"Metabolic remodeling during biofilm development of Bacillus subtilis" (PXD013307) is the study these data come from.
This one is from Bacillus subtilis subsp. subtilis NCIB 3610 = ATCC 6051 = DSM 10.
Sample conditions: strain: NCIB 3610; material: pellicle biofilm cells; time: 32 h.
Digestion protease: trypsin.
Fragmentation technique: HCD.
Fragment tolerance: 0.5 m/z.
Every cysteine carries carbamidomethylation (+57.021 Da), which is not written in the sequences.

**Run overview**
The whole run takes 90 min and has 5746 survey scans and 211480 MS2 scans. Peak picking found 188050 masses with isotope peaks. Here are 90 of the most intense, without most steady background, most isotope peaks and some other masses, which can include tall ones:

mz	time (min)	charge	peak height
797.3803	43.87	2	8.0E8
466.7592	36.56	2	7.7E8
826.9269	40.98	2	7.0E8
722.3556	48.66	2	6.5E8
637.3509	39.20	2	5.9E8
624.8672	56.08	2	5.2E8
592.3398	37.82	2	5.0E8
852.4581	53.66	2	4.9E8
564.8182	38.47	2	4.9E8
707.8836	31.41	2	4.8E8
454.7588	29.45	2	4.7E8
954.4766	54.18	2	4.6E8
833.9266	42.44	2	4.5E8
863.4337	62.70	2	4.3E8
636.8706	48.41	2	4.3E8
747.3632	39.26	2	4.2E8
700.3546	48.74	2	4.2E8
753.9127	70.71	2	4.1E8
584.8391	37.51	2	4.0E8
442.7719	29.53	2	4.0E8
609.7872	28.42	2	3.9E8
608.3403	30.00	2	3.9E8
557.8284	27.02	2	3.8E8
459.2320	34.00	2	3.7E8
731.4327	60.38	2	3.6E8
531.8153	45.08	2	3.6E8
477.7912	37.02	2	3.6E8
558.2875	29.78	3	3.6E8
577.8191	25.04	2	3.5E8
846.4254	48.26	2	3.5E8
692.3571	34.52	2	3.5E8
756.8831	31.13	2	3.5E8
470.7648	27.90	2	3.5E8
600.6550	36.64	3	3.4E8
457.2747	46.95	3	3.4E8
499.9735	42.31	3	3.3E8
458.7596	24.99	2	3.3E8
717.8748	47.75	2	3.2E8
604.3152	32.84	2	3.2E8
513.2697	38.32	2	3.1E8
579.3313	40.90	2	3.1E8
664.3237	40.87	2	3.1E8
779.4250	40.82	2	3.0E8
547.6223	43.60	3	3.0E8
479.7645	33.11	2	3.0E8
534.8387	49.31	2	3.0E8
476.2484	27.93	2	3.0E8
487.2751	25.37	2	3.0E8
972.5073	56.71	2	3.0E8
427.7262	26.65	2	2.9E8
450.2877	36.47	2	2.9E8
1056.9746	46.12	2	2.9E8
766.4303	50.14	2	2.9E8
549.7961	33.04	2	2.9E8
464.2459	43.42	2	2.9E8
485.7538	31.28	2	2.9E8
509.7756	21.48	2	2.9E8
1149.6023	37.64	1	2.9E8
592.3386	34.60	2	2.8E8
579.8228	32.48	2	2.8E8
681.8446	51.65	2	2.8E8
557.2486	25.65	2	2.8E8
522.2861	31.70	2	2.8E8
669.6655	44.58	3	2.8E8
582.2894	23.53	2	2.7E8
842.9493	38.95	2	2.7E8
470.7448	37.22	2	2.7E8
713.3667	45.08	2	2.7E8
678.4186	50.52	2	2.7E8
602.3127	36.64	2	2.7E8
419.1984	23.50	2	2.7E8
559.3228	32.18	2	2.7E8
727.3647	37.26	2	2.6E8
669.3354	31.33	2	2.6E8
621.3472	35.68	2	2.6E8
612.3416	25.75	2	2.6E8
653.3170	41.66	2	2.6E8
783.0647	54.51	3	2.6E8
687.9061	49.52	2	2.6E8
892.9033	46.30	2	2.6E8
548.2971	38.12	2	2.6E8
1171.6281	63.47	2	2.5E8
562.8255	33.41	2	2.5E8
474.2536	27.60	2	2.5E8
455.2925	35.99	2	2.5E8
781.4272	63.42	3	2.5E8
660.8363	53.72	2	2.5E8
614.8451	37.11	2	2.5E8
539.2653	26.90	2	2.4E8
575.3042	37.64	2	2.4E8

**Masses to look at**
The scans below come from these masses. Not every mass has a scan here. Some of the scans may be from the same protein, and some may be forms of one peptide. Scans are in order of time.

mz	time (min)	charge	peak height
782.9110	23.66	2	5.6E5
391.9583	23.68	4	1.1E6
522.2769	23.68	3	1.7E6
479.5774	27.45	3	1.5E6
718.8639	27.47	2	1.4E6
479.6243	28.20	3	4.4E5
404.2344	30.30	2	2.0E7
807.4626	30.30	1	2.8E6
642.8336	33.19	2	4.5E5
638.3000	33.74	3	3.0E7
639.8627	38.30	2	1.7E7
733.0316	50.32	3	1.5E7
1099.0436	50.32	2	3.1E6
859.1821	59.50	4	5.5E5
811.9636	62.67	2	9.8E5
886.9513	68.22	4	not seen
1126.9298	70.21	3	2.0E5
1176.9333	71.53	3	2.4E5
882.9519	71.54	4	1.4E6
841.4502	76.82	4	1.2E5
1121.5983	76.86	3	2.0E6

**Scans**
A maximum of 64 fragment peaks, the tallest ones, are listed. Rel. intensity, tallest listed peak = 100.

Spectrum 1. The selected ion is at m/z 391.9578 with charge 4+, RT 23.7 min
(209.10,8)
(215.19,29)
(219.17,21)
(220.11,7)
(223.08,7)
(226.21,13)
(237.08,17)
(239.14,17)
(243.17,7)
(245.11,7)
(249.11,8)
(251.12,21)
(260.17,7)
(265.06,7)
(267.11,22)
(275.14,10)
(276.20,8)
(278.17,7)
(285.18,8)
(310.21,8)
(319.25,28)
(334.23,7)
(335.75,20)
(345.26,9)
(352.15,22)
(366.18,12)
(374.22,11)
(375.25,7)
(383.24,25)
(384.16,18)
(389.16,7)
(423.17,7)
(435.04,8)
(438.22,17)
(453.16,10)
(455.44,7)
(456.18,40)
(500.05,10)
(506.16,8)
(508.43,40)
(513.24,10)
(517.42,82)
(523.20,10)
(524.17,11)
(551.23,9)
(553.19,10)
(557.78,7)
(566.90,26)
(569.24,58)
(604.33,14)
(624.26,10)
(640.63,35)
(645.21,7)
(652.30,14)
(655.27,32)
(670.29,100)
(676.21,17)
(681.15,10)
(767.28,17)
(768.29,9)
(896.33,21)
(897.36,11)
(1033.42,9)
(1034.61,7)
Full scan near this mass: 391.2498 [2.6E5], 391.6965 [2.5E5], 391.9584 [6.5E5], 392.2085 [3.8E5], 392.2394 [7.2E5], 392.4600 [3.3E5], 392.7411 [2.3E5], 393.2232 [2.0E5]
Peak identities: 215.19 is b2; 275.14 is y2; 345.26 is y8+++; 389.16 is y3; 508.43 is y8-H2O++; 517.42 is y4 or y8++; 557.78 is y9-H2O++; 566.90 is y9++; 604.33 is y5; 640.63 is y10++; 676.21 is y11++; 767.28 is y6; 768.29 is y6 isotope; 896.33 is y7; 897.36 is y7 isotope; 1033.42 is y8; 1034.61 is y8 isotope
Best candidate: LTAFVHEYSQNKK
Certainty: 0.99
Lower-ranked matches: n/a
Source protein: Uroporphyrinogen decarboxylase (hemE, P32395)

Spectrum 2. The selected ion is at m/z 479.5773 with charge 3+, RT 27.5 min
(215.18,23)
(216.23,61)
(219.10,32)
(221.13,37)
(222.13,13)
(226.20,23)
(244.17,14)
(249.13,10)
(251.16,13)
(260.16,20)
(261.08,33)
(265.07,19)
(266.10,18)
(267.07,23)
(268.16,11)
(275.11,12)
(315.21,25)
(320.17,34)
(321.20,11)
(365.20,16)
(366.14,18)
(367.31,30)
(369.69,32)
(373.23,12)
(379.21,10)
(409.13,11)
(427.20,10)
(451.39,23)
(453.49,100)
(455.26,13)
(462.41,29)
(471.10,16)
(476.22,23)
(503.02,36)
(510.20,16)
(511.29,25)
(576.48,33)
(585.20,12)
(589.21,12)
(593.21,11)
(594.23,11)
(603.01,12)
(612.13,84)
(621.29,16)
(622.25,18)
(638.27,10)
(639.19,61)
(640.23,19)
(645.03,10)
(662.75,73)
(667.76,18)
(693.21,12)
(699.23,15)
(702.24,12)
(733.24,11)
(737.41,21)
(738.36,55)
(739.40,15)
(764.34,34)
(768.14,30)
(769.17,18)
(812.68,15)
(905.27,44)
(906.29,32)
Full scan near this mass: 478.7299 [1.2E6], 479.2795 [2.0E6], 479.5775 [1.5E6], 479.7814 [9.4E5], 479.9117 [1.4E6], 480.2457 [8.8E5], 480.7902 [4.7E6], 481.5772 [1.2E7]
Against scan 1, this peptide measures about 128.09 Da lighter. Shared peaks include that scan's b2. Moved by the same mass: scan 1's y3 to 261.08 (y2 here), y5 to 476.22 (y4 here), y6 to 639.19 (y5 here), y7 to 768.14 (y6 here), y8 to 905.27 (y7 here).
Peak identities: 215.18 is b2; 261.08 is y2; 320.17 is y5++; 453.49 is y7++; 476.22 is y4; 503.02 is y8++; 576.48 is y9++; 612.13 is y10++; 622.25 is y5-NH3; 639.19 is y5; 640.23 is y5 isotope; 662.75 is y11++; 768.14 is y6; 769.17 is y6 isotope; 905.27 is y7; 906.29 is y7 isotope
Best candidate: LTAFVHEYSQNK
Certainty: 0.99
Lower-ranked matches: n/a
Source protein: Uroporphyrinogen decarboxylase (hemE, P32395)

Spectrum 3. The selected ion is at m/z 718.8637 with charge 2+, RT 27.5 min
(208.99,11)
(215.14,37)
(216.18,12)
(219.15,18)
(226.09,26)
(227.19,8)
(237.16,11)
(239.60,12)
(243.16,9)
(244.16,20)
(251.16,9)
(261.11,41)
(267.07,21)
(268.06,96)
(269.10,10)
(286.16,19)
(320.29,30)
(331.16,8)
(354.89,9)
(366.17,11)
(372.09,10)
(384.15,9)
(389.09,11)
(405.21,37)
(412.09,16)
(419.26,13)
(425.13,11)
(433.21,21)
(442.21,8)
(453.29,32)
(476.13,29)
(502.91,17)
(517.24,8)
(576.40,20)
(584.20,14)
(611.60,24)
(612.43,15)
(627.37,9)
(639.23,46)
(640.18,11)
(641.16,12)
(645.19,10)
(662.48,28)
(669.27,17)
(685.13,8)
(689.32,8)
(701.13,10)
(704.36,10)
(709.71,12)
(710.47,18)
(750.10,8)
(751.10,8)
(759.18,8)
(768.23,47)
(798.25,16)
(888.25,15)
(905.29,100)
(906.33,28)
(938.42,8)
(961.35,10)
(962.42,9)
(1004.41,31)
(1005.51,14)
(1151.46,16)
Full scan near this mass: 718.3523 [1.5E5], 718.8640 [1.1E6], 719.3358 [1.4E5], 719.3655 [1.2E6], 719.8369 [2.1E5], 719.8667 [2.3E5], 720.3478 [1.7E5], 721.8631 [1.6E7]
Same neutral mass as scan 2, at another charge and at about the same time. Shared peaks include scan 2's y4, y5, y6, y7, y7++, y8++, y9++ and y11++.
Peak identities: 215.14 is b2; 243.16 is y2-H2O; 261.11 is y2; 268.06 is b3-H2O; 286.16 is b3; 372.09 is y3-NH3; 389.09 is y3; 405.21 is a4; 433.21 is b4; 453.29 is y7++; 476.13 is y4; 502.91 is y8++; 576.40 is y9++; 639.23 is y5; 640.18 is y5 isotope; 662.48 is y11++; 669.27 is b6; 709.71 is precursor-H2O++; 768.23 is y6; 798.25 is b7; 905.29 is y7; 906.33 is y7 isotope; 961.35 is b8; 1004.41 is y8; 1005.51 is y8 isotope; 1151.46 is y9
Best candidate: LTAFVHEYSQNK
Certainty: 0.99
Lower-ranked matches: n/a
Source protein: Uroporphyrinogen decarboxylase (hemE, P32395)

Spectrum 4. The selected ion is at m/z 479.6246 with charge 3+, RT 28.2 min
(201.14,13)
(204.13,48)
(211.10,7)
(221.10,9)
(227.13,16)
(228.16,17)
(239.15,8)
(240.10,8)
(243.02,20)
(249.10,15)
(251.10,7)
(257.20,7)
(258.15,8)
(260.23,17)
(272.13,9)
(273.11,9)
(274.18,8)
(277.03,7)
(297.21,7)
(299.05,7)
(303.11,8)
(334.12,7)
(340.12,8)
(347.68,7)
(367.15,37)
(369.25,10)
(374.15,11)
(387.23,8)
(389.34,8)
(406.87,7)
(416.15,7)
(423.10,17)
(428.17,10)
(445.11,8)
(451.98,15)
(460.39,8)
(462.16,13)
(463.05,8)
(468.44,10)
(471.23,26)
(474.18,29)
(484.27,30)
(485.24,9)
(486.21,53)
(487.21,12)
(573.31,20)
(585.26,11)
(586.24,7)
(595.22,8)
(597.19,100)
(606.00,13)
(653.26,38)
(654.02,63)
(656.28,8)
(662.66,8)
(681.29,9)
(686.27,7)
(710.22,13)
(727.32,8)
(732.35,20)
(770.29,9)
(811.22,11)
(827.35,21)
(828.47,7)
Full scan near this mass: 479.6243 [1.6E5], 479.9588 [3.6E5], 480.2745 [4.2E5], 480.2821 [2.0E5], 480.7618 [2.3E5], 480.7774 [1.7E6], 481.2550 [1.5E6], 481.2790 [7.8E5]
Peak identities: no assignments
Best candidate: unassigned

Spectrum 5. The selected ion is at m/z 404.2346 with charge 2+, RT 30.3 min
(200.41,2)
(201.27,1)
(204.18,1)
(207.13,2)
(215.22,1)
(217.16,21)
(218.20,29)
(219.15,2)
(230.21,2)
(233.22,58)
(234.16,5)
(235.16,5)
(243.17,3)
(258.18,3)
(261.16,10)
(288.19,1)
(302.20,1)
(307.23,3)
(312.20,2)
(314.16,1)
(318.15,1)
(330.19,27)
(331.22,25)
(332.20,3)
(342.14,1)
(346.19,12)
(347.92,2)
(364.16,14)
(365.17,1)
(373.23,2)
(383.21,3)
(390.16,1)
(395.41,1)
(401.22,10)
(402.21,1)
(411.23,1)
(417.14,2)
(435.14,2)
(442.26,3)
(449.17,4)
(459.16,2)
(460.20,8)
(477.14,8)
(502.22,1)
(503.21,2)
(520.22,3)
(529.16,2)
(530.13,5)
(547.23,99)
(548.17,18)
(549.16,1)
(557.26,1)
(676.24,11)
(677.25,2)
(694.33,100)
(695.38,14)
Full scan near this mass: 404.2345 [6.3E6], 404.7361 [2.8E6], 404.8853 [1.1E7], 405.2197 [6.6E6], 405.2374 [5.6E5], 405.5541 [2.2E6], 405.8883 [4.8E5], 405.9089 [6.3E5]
Peak identities: 218.20 is y2; 233.22 is a2; 243.17 is b2-H2O; 261.16 is b2; 330.19 is b3-H2O; 331.22 is y3; 442.26 is y4-H2O; 449.17 is a4; 459.16 is b4-H2O; 460.20 is y4; 477.14 is b4; 547.23 is y5; 548.17 is y5 isotope; 676.24 is y6-H2O; 694.33 is y6; 695.38 is y6 isotope
Best candidate: IFSELAK
Certainty: 0.99
Lower-ranked matches: n/a
Source protein: Uroporphyrinogen decarboxylase (hemE, P32395)

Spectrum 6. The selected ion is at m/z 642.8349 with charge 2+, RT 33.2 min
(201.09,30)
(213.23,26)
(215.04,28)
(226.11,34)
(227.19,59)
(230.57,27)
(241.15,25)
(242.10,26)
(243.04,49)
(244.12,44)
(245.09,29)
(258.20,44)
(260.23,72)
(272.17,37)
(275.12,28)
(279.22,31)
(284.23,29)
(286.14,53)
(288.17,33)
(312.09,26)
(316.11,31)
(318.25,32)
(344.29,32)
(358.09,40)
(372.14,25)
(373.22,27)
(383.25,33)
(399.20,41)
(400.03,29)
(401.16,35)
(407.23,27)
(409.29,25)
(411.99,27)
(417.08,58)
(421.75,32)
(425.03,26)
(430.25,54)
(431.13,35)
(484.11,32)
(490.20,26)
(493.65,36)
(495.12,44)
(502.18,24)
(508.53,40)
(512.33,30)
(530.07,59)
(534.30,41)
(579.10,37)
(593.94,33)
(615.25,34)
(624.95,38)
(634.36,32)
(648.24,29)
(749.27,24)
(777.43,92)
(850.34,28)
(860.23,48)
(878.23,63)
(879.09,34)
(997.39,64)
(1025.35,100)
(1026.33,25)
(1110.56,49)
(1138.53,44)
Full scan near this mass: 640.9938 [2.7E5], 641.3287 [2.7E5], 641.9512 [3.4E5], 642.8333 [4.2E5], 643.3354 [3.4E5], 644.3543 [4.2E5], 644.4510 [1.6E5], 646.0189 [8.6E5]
Peak identities: 242.10 is y2-H2O; 258.20 is a2; 260.23 is y2; 286.14 is b2; 407.23 is y3; 490.20 is y4-H2O; 508.53 is y4; 534.30 is b4; 648.24 is b5; 749.27 is a6; 777.43 is b6; 850.34 is a7; 878.23 is b7; 879.09 is b7 isotope; 1025.35 is b8; 1026.33 is b8 isotope; 1138.53 is b9
Best candidate: RETFNETFLK
Certainty: 0.99
Lower-ranked matches: n/a
Source protein: Uroporphyrinogen decarboxylase (hemE, P32395)

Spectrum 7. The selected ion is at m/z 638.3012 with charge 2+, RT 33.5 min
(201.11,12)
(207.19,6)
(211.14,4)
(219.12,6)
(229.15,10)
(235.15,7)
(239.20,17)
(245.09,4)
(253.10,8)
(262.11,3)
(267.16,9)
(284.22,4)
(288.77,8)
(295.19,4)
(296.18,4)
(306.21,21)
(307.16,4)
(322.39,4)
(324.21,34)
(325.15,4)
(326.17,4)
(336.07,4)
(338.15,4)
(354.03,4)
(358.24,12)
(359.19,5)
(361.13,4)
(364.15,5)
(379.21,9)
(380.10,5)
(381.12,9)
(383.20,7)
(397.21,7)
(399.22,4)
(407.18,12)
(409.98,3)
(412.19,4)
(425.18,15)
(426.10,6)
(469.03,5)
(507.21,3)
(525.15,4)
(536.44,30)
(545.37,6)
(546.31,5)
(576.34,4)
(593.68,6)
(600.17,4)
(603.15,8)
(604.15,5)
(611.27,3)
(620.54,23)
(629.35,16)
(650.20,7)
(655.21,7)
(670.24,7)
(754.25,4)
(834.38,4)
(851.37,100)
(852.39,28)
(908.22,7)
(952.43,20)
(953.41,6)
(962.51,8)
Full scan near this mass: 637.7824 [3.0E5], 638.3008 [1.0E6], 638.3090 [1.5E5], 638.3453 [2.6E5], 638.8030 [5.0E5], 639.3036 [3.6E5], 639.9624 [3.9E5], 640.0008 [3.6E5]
Peak identities: 306.21 is y2; 324.21 is b3; 397.21 is a4; 407.18 is b4-H2O; 425.18 is b4; 426.10 is b4 isotope; 536.44 is y8-H2O++; 629.35 is precursor-H2O++; 655.21 is y4; 754.25 is y5; 834.38 is y6-NH3; 851.37 is y6; 852.39 is y6 isotope; 952.43 is y7; 953.41 is y7 isotope
Best candidate: ADHTPVWYMR
Certainty: 0.99
Lower-ranked matches: n/a
Source protein: Uroporphyrinogen decarboxylase (hemE, P32395)

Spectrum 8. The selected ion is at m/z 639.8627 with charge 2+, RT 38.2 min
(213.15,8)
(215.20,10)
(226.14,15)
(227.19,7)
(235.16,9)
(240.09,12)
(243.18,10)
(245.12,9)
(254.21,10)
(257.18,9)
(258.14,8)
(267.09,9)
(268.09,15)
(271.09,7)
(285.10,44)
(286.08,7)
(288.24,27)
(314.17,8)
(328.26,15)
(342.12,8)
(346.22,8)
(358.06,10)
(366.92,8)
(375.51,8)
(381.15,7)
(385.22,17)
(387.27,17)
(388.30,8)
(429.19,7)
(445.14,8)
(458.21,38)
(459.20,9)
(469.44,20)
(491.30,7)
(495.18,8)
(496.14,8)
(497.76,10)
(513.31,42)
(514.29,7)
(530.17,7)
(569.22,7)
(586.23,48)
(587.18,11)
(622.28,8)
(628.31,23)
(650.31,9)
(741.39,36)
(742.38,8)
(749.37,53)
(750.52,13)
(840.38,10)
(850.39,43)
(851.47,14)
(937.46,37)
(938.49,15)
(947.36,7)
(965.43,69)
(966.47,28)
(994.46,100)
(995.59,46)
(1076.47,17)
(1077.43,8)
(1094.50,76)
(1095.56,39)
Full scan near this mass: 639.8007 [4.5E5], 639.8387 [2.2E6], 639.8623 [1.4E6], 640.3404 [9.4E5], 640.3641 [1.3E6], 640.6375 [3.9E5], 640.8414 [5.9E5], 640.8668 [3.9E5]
Peak identities: 257.18 is a3; 267.09 is b3-H2O; 268.09 is b3-NH3; 271.09 is y2-NH3; 285.10 is b3; 288.24 is y2; 314.17 is a4; 342.12 is b4; 385.22 is y3; 469.44 is y8++; 495.18 is y4-H2O; 497.76 is y9++; 513.31 is y4; 514.29 is y4 isotope; 628.31 is y5; 741.39 is y6; 742.38 is y6 isotope; 749.37 is b8-NH3; 750.52 is b8-NH3 isotope; 840.38 is y7; 937.46 is y8; 938.49 is y8 isotope; 994.46 is y9; 995.59 is y9 isotope
Best candidate: NGIGPVIDQPIR
Certainty: 0.99
Lower-ranked matches: n/a
Source protein: Uroporphyrinogen decarboxylase (hemE, P32395)

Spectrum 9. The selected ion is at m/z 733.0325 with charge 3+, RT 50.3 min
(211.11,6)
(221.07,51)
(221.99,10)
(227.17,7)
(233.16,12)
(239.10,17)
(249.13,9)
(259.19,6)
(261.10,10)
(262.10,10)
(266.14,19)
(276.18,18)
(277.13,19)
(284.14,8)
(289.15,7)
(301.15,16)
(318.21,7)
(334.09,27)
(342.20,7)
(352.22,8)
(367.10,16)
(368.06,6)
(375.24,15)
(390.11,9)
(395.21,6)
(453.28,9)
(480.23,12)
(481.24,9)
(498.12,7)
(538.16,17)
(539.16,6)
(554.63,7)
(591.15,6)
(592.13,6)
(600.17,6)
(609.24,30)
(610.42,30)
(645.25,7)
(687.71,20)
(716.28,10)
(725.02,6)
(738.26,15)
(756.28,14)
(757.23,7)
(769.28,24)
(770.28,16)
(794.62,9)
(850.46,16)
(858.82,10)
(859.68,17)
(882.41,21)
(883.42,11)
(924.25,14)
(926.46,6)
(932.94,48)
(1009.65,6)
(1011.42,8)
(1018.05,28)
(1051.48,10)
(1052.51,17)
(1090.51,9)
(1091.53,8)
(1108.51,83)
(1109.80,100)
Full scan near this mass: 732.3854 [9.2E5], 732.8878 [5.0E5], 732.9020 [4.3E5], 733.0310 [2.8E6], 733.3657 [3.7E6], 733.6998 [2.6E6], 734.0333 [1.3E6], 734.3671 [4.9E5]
Peak identities: 221.07 is b2; 259.19 is y2-NH3; 276.18 is y2; 334.09 is b3; 375.24 is y3; 538.16 is y4; 539.16 is y4 isotope; 554.63 is y9++; 609.24 is y5; 687.71 is y11++; 738.26 is y12++; 769.28 is y6; 794.62 is y13++ or b13++; 858.82 is y14++; 882.41 is y7; 883.42 is y7 isotope; 932.94 is y15++; 1011.42 is y8; 1090.51 is y9-H2O; 1091.53 is y9-H2O isotope; 1108.51 is y9
Best candidate: YGLFEITHQPELCAYVTR
Certainty: 0.99
Lower-ranked matches: n/a
Source protein: Uroporphyrinogen decarboxylase (hemE, P32395)

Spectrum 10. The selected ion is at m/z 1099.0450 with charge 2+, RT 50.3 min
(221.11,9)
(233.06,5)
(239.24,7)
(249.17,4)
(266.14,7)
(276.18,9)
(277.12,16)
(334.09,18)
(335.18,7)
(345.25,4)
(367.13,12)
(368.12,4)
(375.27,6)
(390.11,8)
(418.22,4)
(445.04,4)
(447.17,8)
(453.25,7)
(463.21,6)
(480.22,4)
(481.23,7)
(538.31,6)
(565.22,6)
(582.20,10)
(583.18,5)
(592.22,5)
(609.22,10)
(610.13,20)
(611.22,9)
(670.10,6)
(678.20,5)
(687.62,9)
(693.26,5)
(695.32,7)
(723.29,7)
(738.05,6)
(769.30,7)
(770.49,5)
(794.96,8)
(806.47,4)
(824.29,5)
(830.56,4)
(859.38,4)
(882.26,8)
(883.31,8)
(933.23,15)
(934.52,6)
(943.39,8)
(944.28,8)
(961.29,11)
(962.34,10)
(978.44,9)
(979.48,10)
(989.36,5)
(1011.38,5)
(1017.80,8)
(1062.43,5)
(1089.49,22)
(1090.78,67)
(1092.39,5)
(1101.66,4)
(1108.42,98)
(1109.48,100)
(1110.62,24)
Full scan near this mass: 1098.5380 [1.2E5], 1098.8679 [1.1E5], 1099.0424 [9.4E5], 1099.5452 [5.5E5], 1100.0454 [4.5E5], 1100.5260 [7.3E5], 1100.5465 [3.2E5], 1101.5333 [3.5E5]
The same neutral mass as scan 9, at another charge and at about the same time. Recurring here: that scan's y3, y4, y5, y6, y7, y8, y9 and y11++.
Peak identities: 221.11 is b2; 276.18 is y2; 334.09 is b3; 375.27 is y3; 453.25 is a4; 463.21 is b4-H2O; 481.23 is b4; 538.31 is y4; 582.20 is a5; 609.22 is y5; 610.13 is b5; 611.22 is b5 isotope; 687.62 is y11++; 695.32 is a6; 723.29 is b6; 769.30 is y6; 824.29 is b7; 882.26 is y7; 933.23 is a8; 943.39 is b8-H2O; 961.29 is b8; 1011.38 is y8; 1089.49 is b9; 1090.78 is precursor-NH3++; 1108.42 is y9
Best candidate: YGLFEITHQPELCAYVTR
Certainty: 0.99
Lower-ranked matches: n/a
Source protein: Uroporphyrinogen decarboxylase (hemE, P32395)

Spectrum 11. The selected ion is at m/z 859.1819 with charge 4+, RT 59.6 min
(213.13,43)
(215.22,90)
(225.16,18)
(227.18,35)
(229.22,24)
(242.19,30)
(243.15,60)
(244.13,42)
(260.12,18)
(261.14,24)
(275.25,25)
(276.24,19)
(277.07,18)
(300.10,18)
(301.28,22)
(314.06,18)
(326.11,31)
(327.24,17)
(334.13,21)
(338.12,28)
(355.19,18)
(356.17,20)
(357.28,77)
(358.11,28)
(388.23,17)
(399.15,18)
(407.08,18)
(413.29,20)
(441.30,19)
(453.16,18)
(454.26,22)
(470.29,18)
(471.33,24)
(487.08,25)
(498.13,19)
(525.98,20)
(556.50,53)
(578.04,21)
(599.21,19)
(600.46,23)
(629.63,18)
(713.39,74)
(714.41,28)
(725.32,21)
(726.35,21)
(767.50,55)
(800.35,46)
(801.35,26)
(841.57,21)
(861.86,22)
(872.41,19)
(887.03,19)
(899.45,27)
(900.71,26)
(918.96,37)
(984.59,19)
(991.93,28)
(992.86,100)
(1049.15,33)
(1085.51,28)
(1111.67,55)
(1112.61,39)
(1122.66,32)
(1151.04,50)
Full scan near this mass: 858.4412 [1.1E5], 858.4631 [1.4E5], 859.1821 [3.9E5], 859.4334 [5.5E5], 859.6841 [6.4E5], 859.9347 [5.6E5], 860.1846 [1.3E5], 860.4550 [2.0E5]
Peak identities: 215.22 is a2; 225.16 is b2-H2O; 243.15 is b2; 275.25 is y2; 338.12 is b3-H2O; 356.17 is b3; 357.28 is y6++; 388.23 is y3; 453.16 is b4-H2O; 470.29 is y4-NH3; 471.33 is b4; 556.50 is y10++; 599.21 is b5; 713.39 is y6; 714.41 is y6 isotope; 767.50 is y21+++; 800.35 is y7; 801.35 is y7 isotope; 861.86 is y16++; 899.45 is y8; 918.96 is y17++; 991.93 is y18++; 1111.67 is y10; 1112.61 is y10 isotope; 1151.04 is y21++
Best candidate: EILDQGM(ox)ESDGFIFNLGHGVFPDVSPEVLKK
Certainty: 0.99
Lower-ranked matches: n/a
Source protein: Uroporphyrinogen decarboxylase (hemE, P32395)

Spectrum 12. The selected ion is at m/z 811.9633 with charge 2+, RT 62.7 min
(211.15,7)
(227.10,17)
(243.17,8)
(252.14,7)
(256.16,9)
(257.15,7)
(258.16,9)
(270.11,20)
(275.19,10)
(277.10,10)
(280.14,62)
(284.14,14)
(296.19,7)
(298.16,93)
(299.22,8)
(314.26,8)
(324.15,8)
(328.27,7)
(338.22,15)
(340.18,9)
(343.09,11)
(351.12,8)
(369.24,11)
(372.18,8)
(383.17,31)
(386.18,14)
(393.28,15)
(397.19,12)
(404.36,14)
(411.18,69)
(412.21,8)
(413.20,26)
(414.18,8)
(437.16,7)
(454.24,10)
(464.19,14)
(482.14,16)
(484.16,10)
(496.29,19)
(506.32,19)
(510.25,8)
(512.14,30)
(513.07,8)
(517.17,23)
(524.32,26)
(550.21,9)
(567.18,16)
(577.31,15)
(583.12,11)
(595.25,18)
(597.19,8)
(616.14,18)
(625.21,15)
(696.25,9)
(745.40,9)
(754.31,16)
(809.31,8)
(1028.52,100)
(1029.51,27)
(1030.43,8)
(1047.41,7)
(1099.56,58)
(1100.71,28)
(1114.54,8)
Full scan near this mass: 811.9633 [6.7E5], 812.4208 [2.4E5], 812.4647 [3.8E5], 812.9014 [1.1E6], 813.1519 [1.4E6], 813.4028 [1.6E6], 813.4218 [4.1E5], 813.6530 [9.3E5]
Peak identities: 270.11 is a3; 275.19 is y2; 280.14 is b3-H2O; 298.16 is b3; 383.17 is a4; 386.18 is y3-H2O; 393.28 is b4-H2O; 411.18 is b4; 412.21 is b4 isotope; 496.29 is a5; 506.32 is b5-H2O; 517.17 is y4; 524.32 is b5; 550.21 is y9++; 577.31 is b6-H2O; 595.25 is b6; 745.40 is y6; 1028.52 is y8; 1029.51 is y8 isotope; 1099.56 is y9; 1100.71 is y9 isotope
Best candidate: PSILLAPWEVIEQK
Certainty: 0.98
Lower-ranked matches: n/a
Source protein: Uroporphyrinogen decarboxylase (hemE, P32395)

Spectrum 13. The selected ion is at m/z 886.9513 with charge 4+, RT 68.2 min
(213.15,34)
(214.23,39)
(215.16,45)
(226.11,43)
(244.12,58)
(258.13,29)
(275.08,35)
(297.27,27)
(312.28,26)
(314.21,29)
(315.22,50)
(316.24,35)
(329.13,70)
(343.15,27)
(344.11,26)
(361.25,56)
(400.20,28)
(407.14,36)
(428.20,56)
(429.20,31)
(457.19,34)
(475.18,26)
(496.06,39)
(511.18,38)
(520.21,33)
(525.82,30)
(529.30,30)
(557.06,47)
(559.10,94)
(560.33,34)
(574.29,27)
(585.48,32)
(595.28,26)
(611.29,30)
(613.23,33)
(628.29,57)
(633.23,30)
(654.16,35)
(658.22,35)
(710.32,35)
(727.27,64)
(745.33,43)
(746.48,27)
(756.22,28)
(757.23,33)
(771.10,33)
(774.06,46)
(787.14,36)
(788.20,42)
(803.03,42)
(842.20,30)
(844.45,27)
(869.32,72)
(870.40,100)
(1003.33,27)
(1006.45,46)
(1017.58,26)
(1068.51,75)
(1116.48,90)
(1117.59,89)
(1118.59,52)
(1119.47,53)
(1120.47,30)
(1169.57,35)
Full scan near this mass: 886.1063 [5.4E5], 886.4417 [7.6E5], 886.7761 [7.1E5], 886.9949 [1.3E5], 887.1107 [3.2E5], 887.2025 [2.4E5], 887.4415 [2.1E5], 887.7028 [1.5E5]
Peak identities: 244.12 is b2; 315.22 is a3; 343.15 is b3; 361.25 is y2; 745.33 is y6; 844.45 is y7; 1006.45 is b19++; 1017.58 is b9; 1068.51 is y29+++; 1116.48 is b10; 1169.57 is y10
Best candidate: ENVPLIM(ox)FGVGASHLAGDWHDLPLDVVGLDWR
Certainty: 0.90
Lower-ranked matches: n/a
Source protein: Uroporphyrinogen decarboxylase (hemE, P32395)

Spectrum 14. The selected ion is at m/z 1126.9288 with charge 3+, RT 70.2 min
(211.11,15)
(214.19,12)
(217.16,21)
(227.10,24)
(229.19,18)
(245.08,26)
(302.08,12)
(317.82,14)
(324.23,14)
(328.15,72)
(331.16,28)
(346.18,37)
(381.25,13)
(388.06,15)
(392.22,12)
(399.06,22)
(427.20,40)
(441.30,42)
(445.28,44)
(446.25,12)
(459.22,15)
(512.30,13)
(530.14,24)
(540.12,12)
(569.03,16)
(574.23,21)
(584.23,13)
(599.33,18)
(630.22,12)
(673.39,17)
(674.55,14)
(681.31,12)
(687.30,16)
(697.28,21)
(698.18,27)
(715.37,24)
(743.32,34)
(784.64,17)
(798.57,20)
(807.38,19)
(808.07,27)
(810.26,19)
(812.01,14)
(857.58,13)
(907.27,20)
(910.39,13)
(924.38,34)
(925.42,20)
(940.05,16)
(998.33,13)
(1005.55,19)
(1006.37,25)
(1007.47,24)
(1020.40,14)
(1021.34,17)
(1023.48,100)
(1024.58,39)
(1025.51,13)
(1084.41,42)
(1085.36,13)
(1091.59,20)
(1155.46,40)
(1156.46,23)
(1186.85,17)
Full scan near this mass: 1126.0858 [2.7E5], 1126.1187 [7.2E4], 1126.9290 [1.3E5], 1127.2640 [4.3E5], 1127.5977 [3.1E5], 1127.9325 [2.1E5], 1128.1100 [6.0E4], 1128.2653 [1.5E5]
Peak identities: 227.10 is b2; 331.16 is y3; 388.06 is y4; 427.20 is y5-H2O; 445.28 is y5; 446.25 is y5 isotope; 574.23 is y6; 687.30 is y7; 697.28 is b6; 807.38 is y15++; 924.38 is b8; 925.42 is b8 isotope; 1005.55 is b9-H2O or b19++; 1023.48 is b9; 1024.58 is b9 isotope; 1084.41 is y10; 1085.36 is y10 isotope; 1155.46 is y11; 1156.46 is y11 isotope
Best candidate: LLVNEQLNVPLIGFSGAPFTLASYM(ox)IEGGPSK
Certainty: 0.90
Lower-ranked matches: n/a
Source protein: Uroporphyrinogen decarboxylase (hemE, P32395)

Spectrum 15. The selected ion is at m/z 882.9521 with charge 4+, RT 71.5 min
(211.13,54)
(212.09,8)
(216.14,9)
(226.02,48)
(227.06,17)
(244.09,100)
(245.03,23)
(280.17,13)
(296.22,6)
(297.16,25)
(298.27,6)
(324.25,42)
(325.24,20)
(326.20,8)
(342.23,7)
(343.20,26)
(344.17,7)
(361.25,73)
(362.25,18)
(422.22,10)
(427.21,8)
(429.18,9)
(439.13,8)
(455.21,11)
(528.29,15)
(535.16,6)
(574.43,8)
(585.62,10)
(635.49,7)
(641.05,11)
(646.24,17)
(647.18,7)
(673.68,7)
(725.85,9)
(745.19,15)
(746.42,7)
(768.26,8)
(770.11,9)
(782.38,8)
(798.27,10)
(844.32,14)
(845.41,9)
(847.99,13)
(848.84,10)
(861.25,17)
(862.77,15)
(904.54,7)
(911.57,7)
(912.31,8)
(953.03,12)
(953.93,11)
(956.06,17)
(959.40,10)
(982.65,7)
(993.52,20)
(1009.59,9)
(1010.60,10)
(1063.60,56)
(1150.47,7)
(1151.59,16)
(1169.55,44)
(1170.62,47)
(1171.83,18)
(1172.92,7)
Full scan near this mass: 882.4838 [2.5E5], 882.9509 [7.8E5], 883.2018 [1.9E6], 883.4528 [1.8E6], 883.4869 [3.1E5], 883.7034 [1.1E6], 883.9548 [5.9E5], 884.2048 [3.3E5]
Relative to scan 13, this peptide measures about 16.00 Da lighter. Shared peaks include scan 13's b2, y2, y6, y7 and y10.
Peak identities: 216.14 is a2; 226.02 is b2-H2O; 244.09 is b2; 343.20 is b3 or y2-H2O; 361.25 is y2; 362.25 is y2 isotope; 422.22 is b4-H2O; 535.16 is b5-H2O; 646.24 is y5; 647.18 is y5 isotope; 745.19 is y6; 844.32 is y7; 845.41 is y7 isotope; 911.57 is y25+++; 959.40 is y8; 982.65 is y17++; 1169.55 is y10
Best candidate: ENVPLIMFGVGASHLAGDWHDLPLDVVGLDWR
Certainty: 0.90
Lower-ranked matches: n/a
Source protein: Uroporphyrinogen decarboxylase (hemE, P32395)

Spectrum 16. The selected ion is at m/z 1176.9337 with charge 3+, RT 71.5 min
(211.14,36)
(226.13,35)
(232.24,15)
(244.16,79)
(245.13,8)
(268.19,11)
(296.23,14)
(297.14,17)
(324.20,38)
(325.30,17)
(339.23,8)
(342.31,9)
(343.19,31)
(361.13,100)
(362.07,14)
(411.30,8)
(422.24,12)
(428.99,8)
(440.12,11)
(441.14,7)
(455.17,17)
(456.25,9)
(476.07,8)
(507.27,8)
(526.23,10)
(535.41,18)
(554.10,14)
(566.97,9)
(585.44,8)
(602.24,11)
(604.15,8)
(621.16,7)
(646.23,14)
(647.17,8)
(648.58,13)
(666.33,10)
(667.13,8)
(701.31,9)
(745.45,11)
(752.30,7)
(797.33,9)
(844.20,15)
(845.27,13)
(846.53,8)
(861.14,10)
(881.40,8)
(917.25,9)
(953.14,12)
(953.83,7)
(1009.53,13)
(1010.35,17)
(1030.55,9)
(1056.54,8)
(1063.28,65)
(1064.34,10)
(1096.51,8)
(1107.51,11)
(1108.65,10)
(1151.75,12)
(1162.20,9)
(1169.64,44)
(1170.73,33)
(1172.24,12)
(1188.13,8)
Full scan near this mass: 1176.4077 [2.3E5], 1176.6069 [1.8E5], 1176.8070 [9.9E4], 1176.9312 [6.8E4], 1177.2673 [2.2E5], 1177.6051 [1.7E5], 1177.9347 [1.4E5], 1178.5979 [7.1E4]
The same neutral mass as scan 15, in a different charge state and at about the same time. The peaks in common include scan 15's b2, y2, y5, y6 and y10.
Peak identities: 226.13 is b2-H2O; 244.16 is b2; 343.19 is b3 or y2-H2O; 361.13 is y2; 362.07 is y2 isotope; 422.24 is b4-H2O; 440.12 is b4; 476.07 is y3; 585.44 is y10++; 646.23 is y5; 666.33 is b6; 745.45 is y6; 797.33 is b7; 861.14 is y14++; 1063.28 is y29+++; 1107.51 is y19++; 1169.64 is y10; 1170.73 is y10 isotope
Best candidate: ENVPLIMFGVGASHLAGDWHDLPLDVVGLDWR
Certainty: 0.90
Lower-ranked matches: n/a
Source protein: Uroporphyrinogen decarboxylase (hemE, P32395)

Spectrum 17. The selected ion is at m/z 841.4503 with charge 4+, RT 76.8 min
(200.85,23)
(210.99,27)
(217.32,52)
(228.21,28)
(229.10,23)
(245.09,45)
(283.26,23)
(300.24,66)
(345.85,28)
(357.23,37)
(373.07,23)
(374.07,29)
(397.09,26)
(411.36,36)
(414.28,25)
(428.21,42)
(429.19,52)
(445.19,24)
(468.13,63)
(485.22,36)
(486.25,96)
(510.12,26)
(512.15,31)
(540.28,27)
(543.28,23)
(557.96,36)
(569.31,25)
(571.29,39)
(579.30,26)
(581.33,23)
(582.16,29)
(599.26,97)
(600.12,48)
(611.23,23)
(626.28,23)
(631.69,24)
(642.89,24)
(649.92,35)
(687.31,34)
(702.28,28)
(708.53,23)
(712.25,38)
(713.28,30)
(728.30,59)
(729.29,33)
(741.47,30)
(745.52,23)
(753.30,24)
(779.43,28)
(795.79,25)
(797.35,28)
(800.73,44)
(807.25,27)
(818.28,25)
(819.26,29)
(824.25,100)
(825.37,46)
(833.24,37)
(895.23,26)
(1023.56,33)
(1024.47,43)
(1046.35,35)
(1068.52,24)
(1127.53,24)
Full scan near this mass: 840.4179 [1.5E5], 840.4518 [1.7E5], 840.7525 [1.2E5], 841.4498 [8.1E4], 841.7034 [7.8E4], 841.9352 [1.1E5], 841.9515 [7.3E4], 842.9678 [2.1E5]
Against scan 14, this peptide measures about 15.99 Da lighter. Shared peaks include that scan's b9, y5 and y7. Shifted by that mass: that scan's y10 to 1068.52.
Peak identities: 445.19 is y5; 569.31 is b5; 687.31 is y7; 818.28 is y8; 1023.56 is b9; 1068.52 is y10
Best candidate: LLVNEQLNVPLIGFSGAPFTLASYMIEGGPSK
Certainty: 0.60
Lower-ranked matches: n/a
Source protein: Uroporphyrinogen decarboxylase (hemE, P32395), if the peptide is right

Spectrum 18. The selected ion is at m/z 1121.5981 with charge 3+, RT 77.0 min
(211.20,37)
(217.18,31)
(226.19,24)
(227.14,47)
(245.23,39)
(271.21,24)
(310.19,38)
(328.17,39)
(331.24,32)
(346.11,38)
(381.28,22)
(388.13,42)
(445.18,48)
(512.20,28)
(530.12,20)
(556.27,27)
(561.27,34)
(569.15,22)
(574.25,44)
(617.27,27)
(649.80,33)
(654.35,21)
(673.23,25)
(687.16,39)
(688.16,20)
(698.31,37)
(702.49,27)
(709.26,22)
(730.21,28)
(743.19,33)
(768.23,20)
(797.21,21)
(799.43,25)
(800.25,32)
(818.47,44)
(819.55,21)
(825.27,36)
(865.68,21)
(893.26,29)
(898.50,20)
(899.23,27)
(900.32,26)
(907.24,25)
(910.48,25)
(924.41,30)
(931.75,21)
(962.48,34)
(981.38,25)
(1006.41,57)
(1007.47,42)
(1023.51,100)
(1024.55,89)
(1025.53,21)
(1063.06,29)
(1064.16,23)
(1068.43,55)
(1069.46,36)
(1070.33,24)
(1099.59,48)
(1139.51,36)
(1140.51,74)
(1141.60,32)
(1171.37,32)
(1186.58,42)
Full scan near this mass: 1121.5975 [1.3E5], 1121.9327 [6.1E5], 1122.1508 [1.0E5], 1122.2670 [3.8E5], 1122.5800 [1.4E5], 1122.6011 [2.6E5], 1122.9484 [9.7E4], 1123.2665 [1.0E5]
Against scan 14, the neutral mass is about 15.99 Da lighter. Shared peaks include that scan's b2, b8, b9, y3, y4, y5 and y6. Shifted by that mass, divided by the ion's charge: that scan's y10 to 1068.43, y11 to 1139.51, y15++ to 799.43.
Peak identities: 227.14 is b2; 331.24 is y3; 388.13 is y4; 445.18 is y5; 556.27 is y6-H2O; 569.15 is b5; 574.25 is y6; 617.27 is b11++; 702.49 is b13++; 799.43 is y15++; 818.47 is y8; 819.55 is y8 isotope; 907.24 is y18++; 924.41 is b8; 981.38 is y9; 1023.51 is b9; 1068.43 is y10; 1069.46 is y10 isotope; 1139.51 is y11
Best candidate: LLVNEQLNVPLIGFSGAPFTLASYMIEGGPSK
Certainty: 0.90
Lower-ranked matches: n/a
Source protein: Uroporphyrinogen decarboxylase (hemE, P32395)

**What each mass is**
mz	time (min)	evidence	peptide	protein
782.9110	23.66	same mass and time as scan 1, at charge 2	LTAFVHEYSQNKK	hemE
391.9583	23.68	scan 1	LTAFVHEYSQNKK	hemE
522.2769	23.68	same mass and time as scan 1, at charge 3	LTAFVHEYSQNKK	hemE
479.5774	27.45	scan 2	LTAFVHEYSQNK	hemE
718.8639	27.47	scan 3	LTAFVHEYSQNK	hemE
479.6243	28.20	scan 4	unknown	-
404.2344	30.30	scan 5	IFSELAK	hemE
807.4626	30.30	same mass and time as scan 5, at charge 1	IFSELAK	hemE
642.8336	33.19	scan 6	RETFNETFLK	hemE
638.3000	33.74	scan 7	ADHTPVWYMR	hemE
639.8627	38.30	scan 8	NGIGPVIDQPIR	hemE
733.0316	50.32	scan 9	YGLFEITHQPELCAYVTR	hemE
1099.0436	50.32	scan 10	YGLFEITHQPELCAYVTR	hemE
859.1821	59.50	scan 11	EILDQGM(ox)ESDGFIFNLGHGVFPDVSPEVLKK	hemE
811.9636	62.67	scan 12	PSILLAPWEVIEQK	hemE
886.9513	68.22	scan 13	ENVPLIM(ox)FGVGASHLAGDWHDLPLDVVGLDWR	hemE
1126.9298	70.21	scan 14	LLVNEQLNVPLIGFSGAPFTLASYM(ox)IEGGPSK	hemE
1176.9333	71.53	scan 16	ENVPLIMFGVGASHLAGDWHDLPLDVVGLDWR	hemE
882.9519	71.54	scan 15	ENVPLIMFGVGASHLAGDWHDLPLDVVGLDWR	hemE
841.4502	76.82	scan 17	LLVNEQLNVPLIGFSGAPFTLASYMIEGGPSK (uncertain)	hemE, if the peptide is right
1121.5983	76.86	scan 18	LLVNEQLNVPLIGFSGAPFTLASYMIEGGPSK	hemE

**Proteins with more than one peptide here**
- Scans 1, 2, 3, 5, 6, 7, 8, 9, 10, 11, 12, 13, 14, 15, 16 and 18: 11 peptides of Uroporphyrinogen decarboxylase (hemE, P32395). These scans cover residues 4-13, 20-29, 45-62, 94-105, 131-162, 230-268, 289-302 and 305-348 of its 353 residues. Scan 17 may belong here too.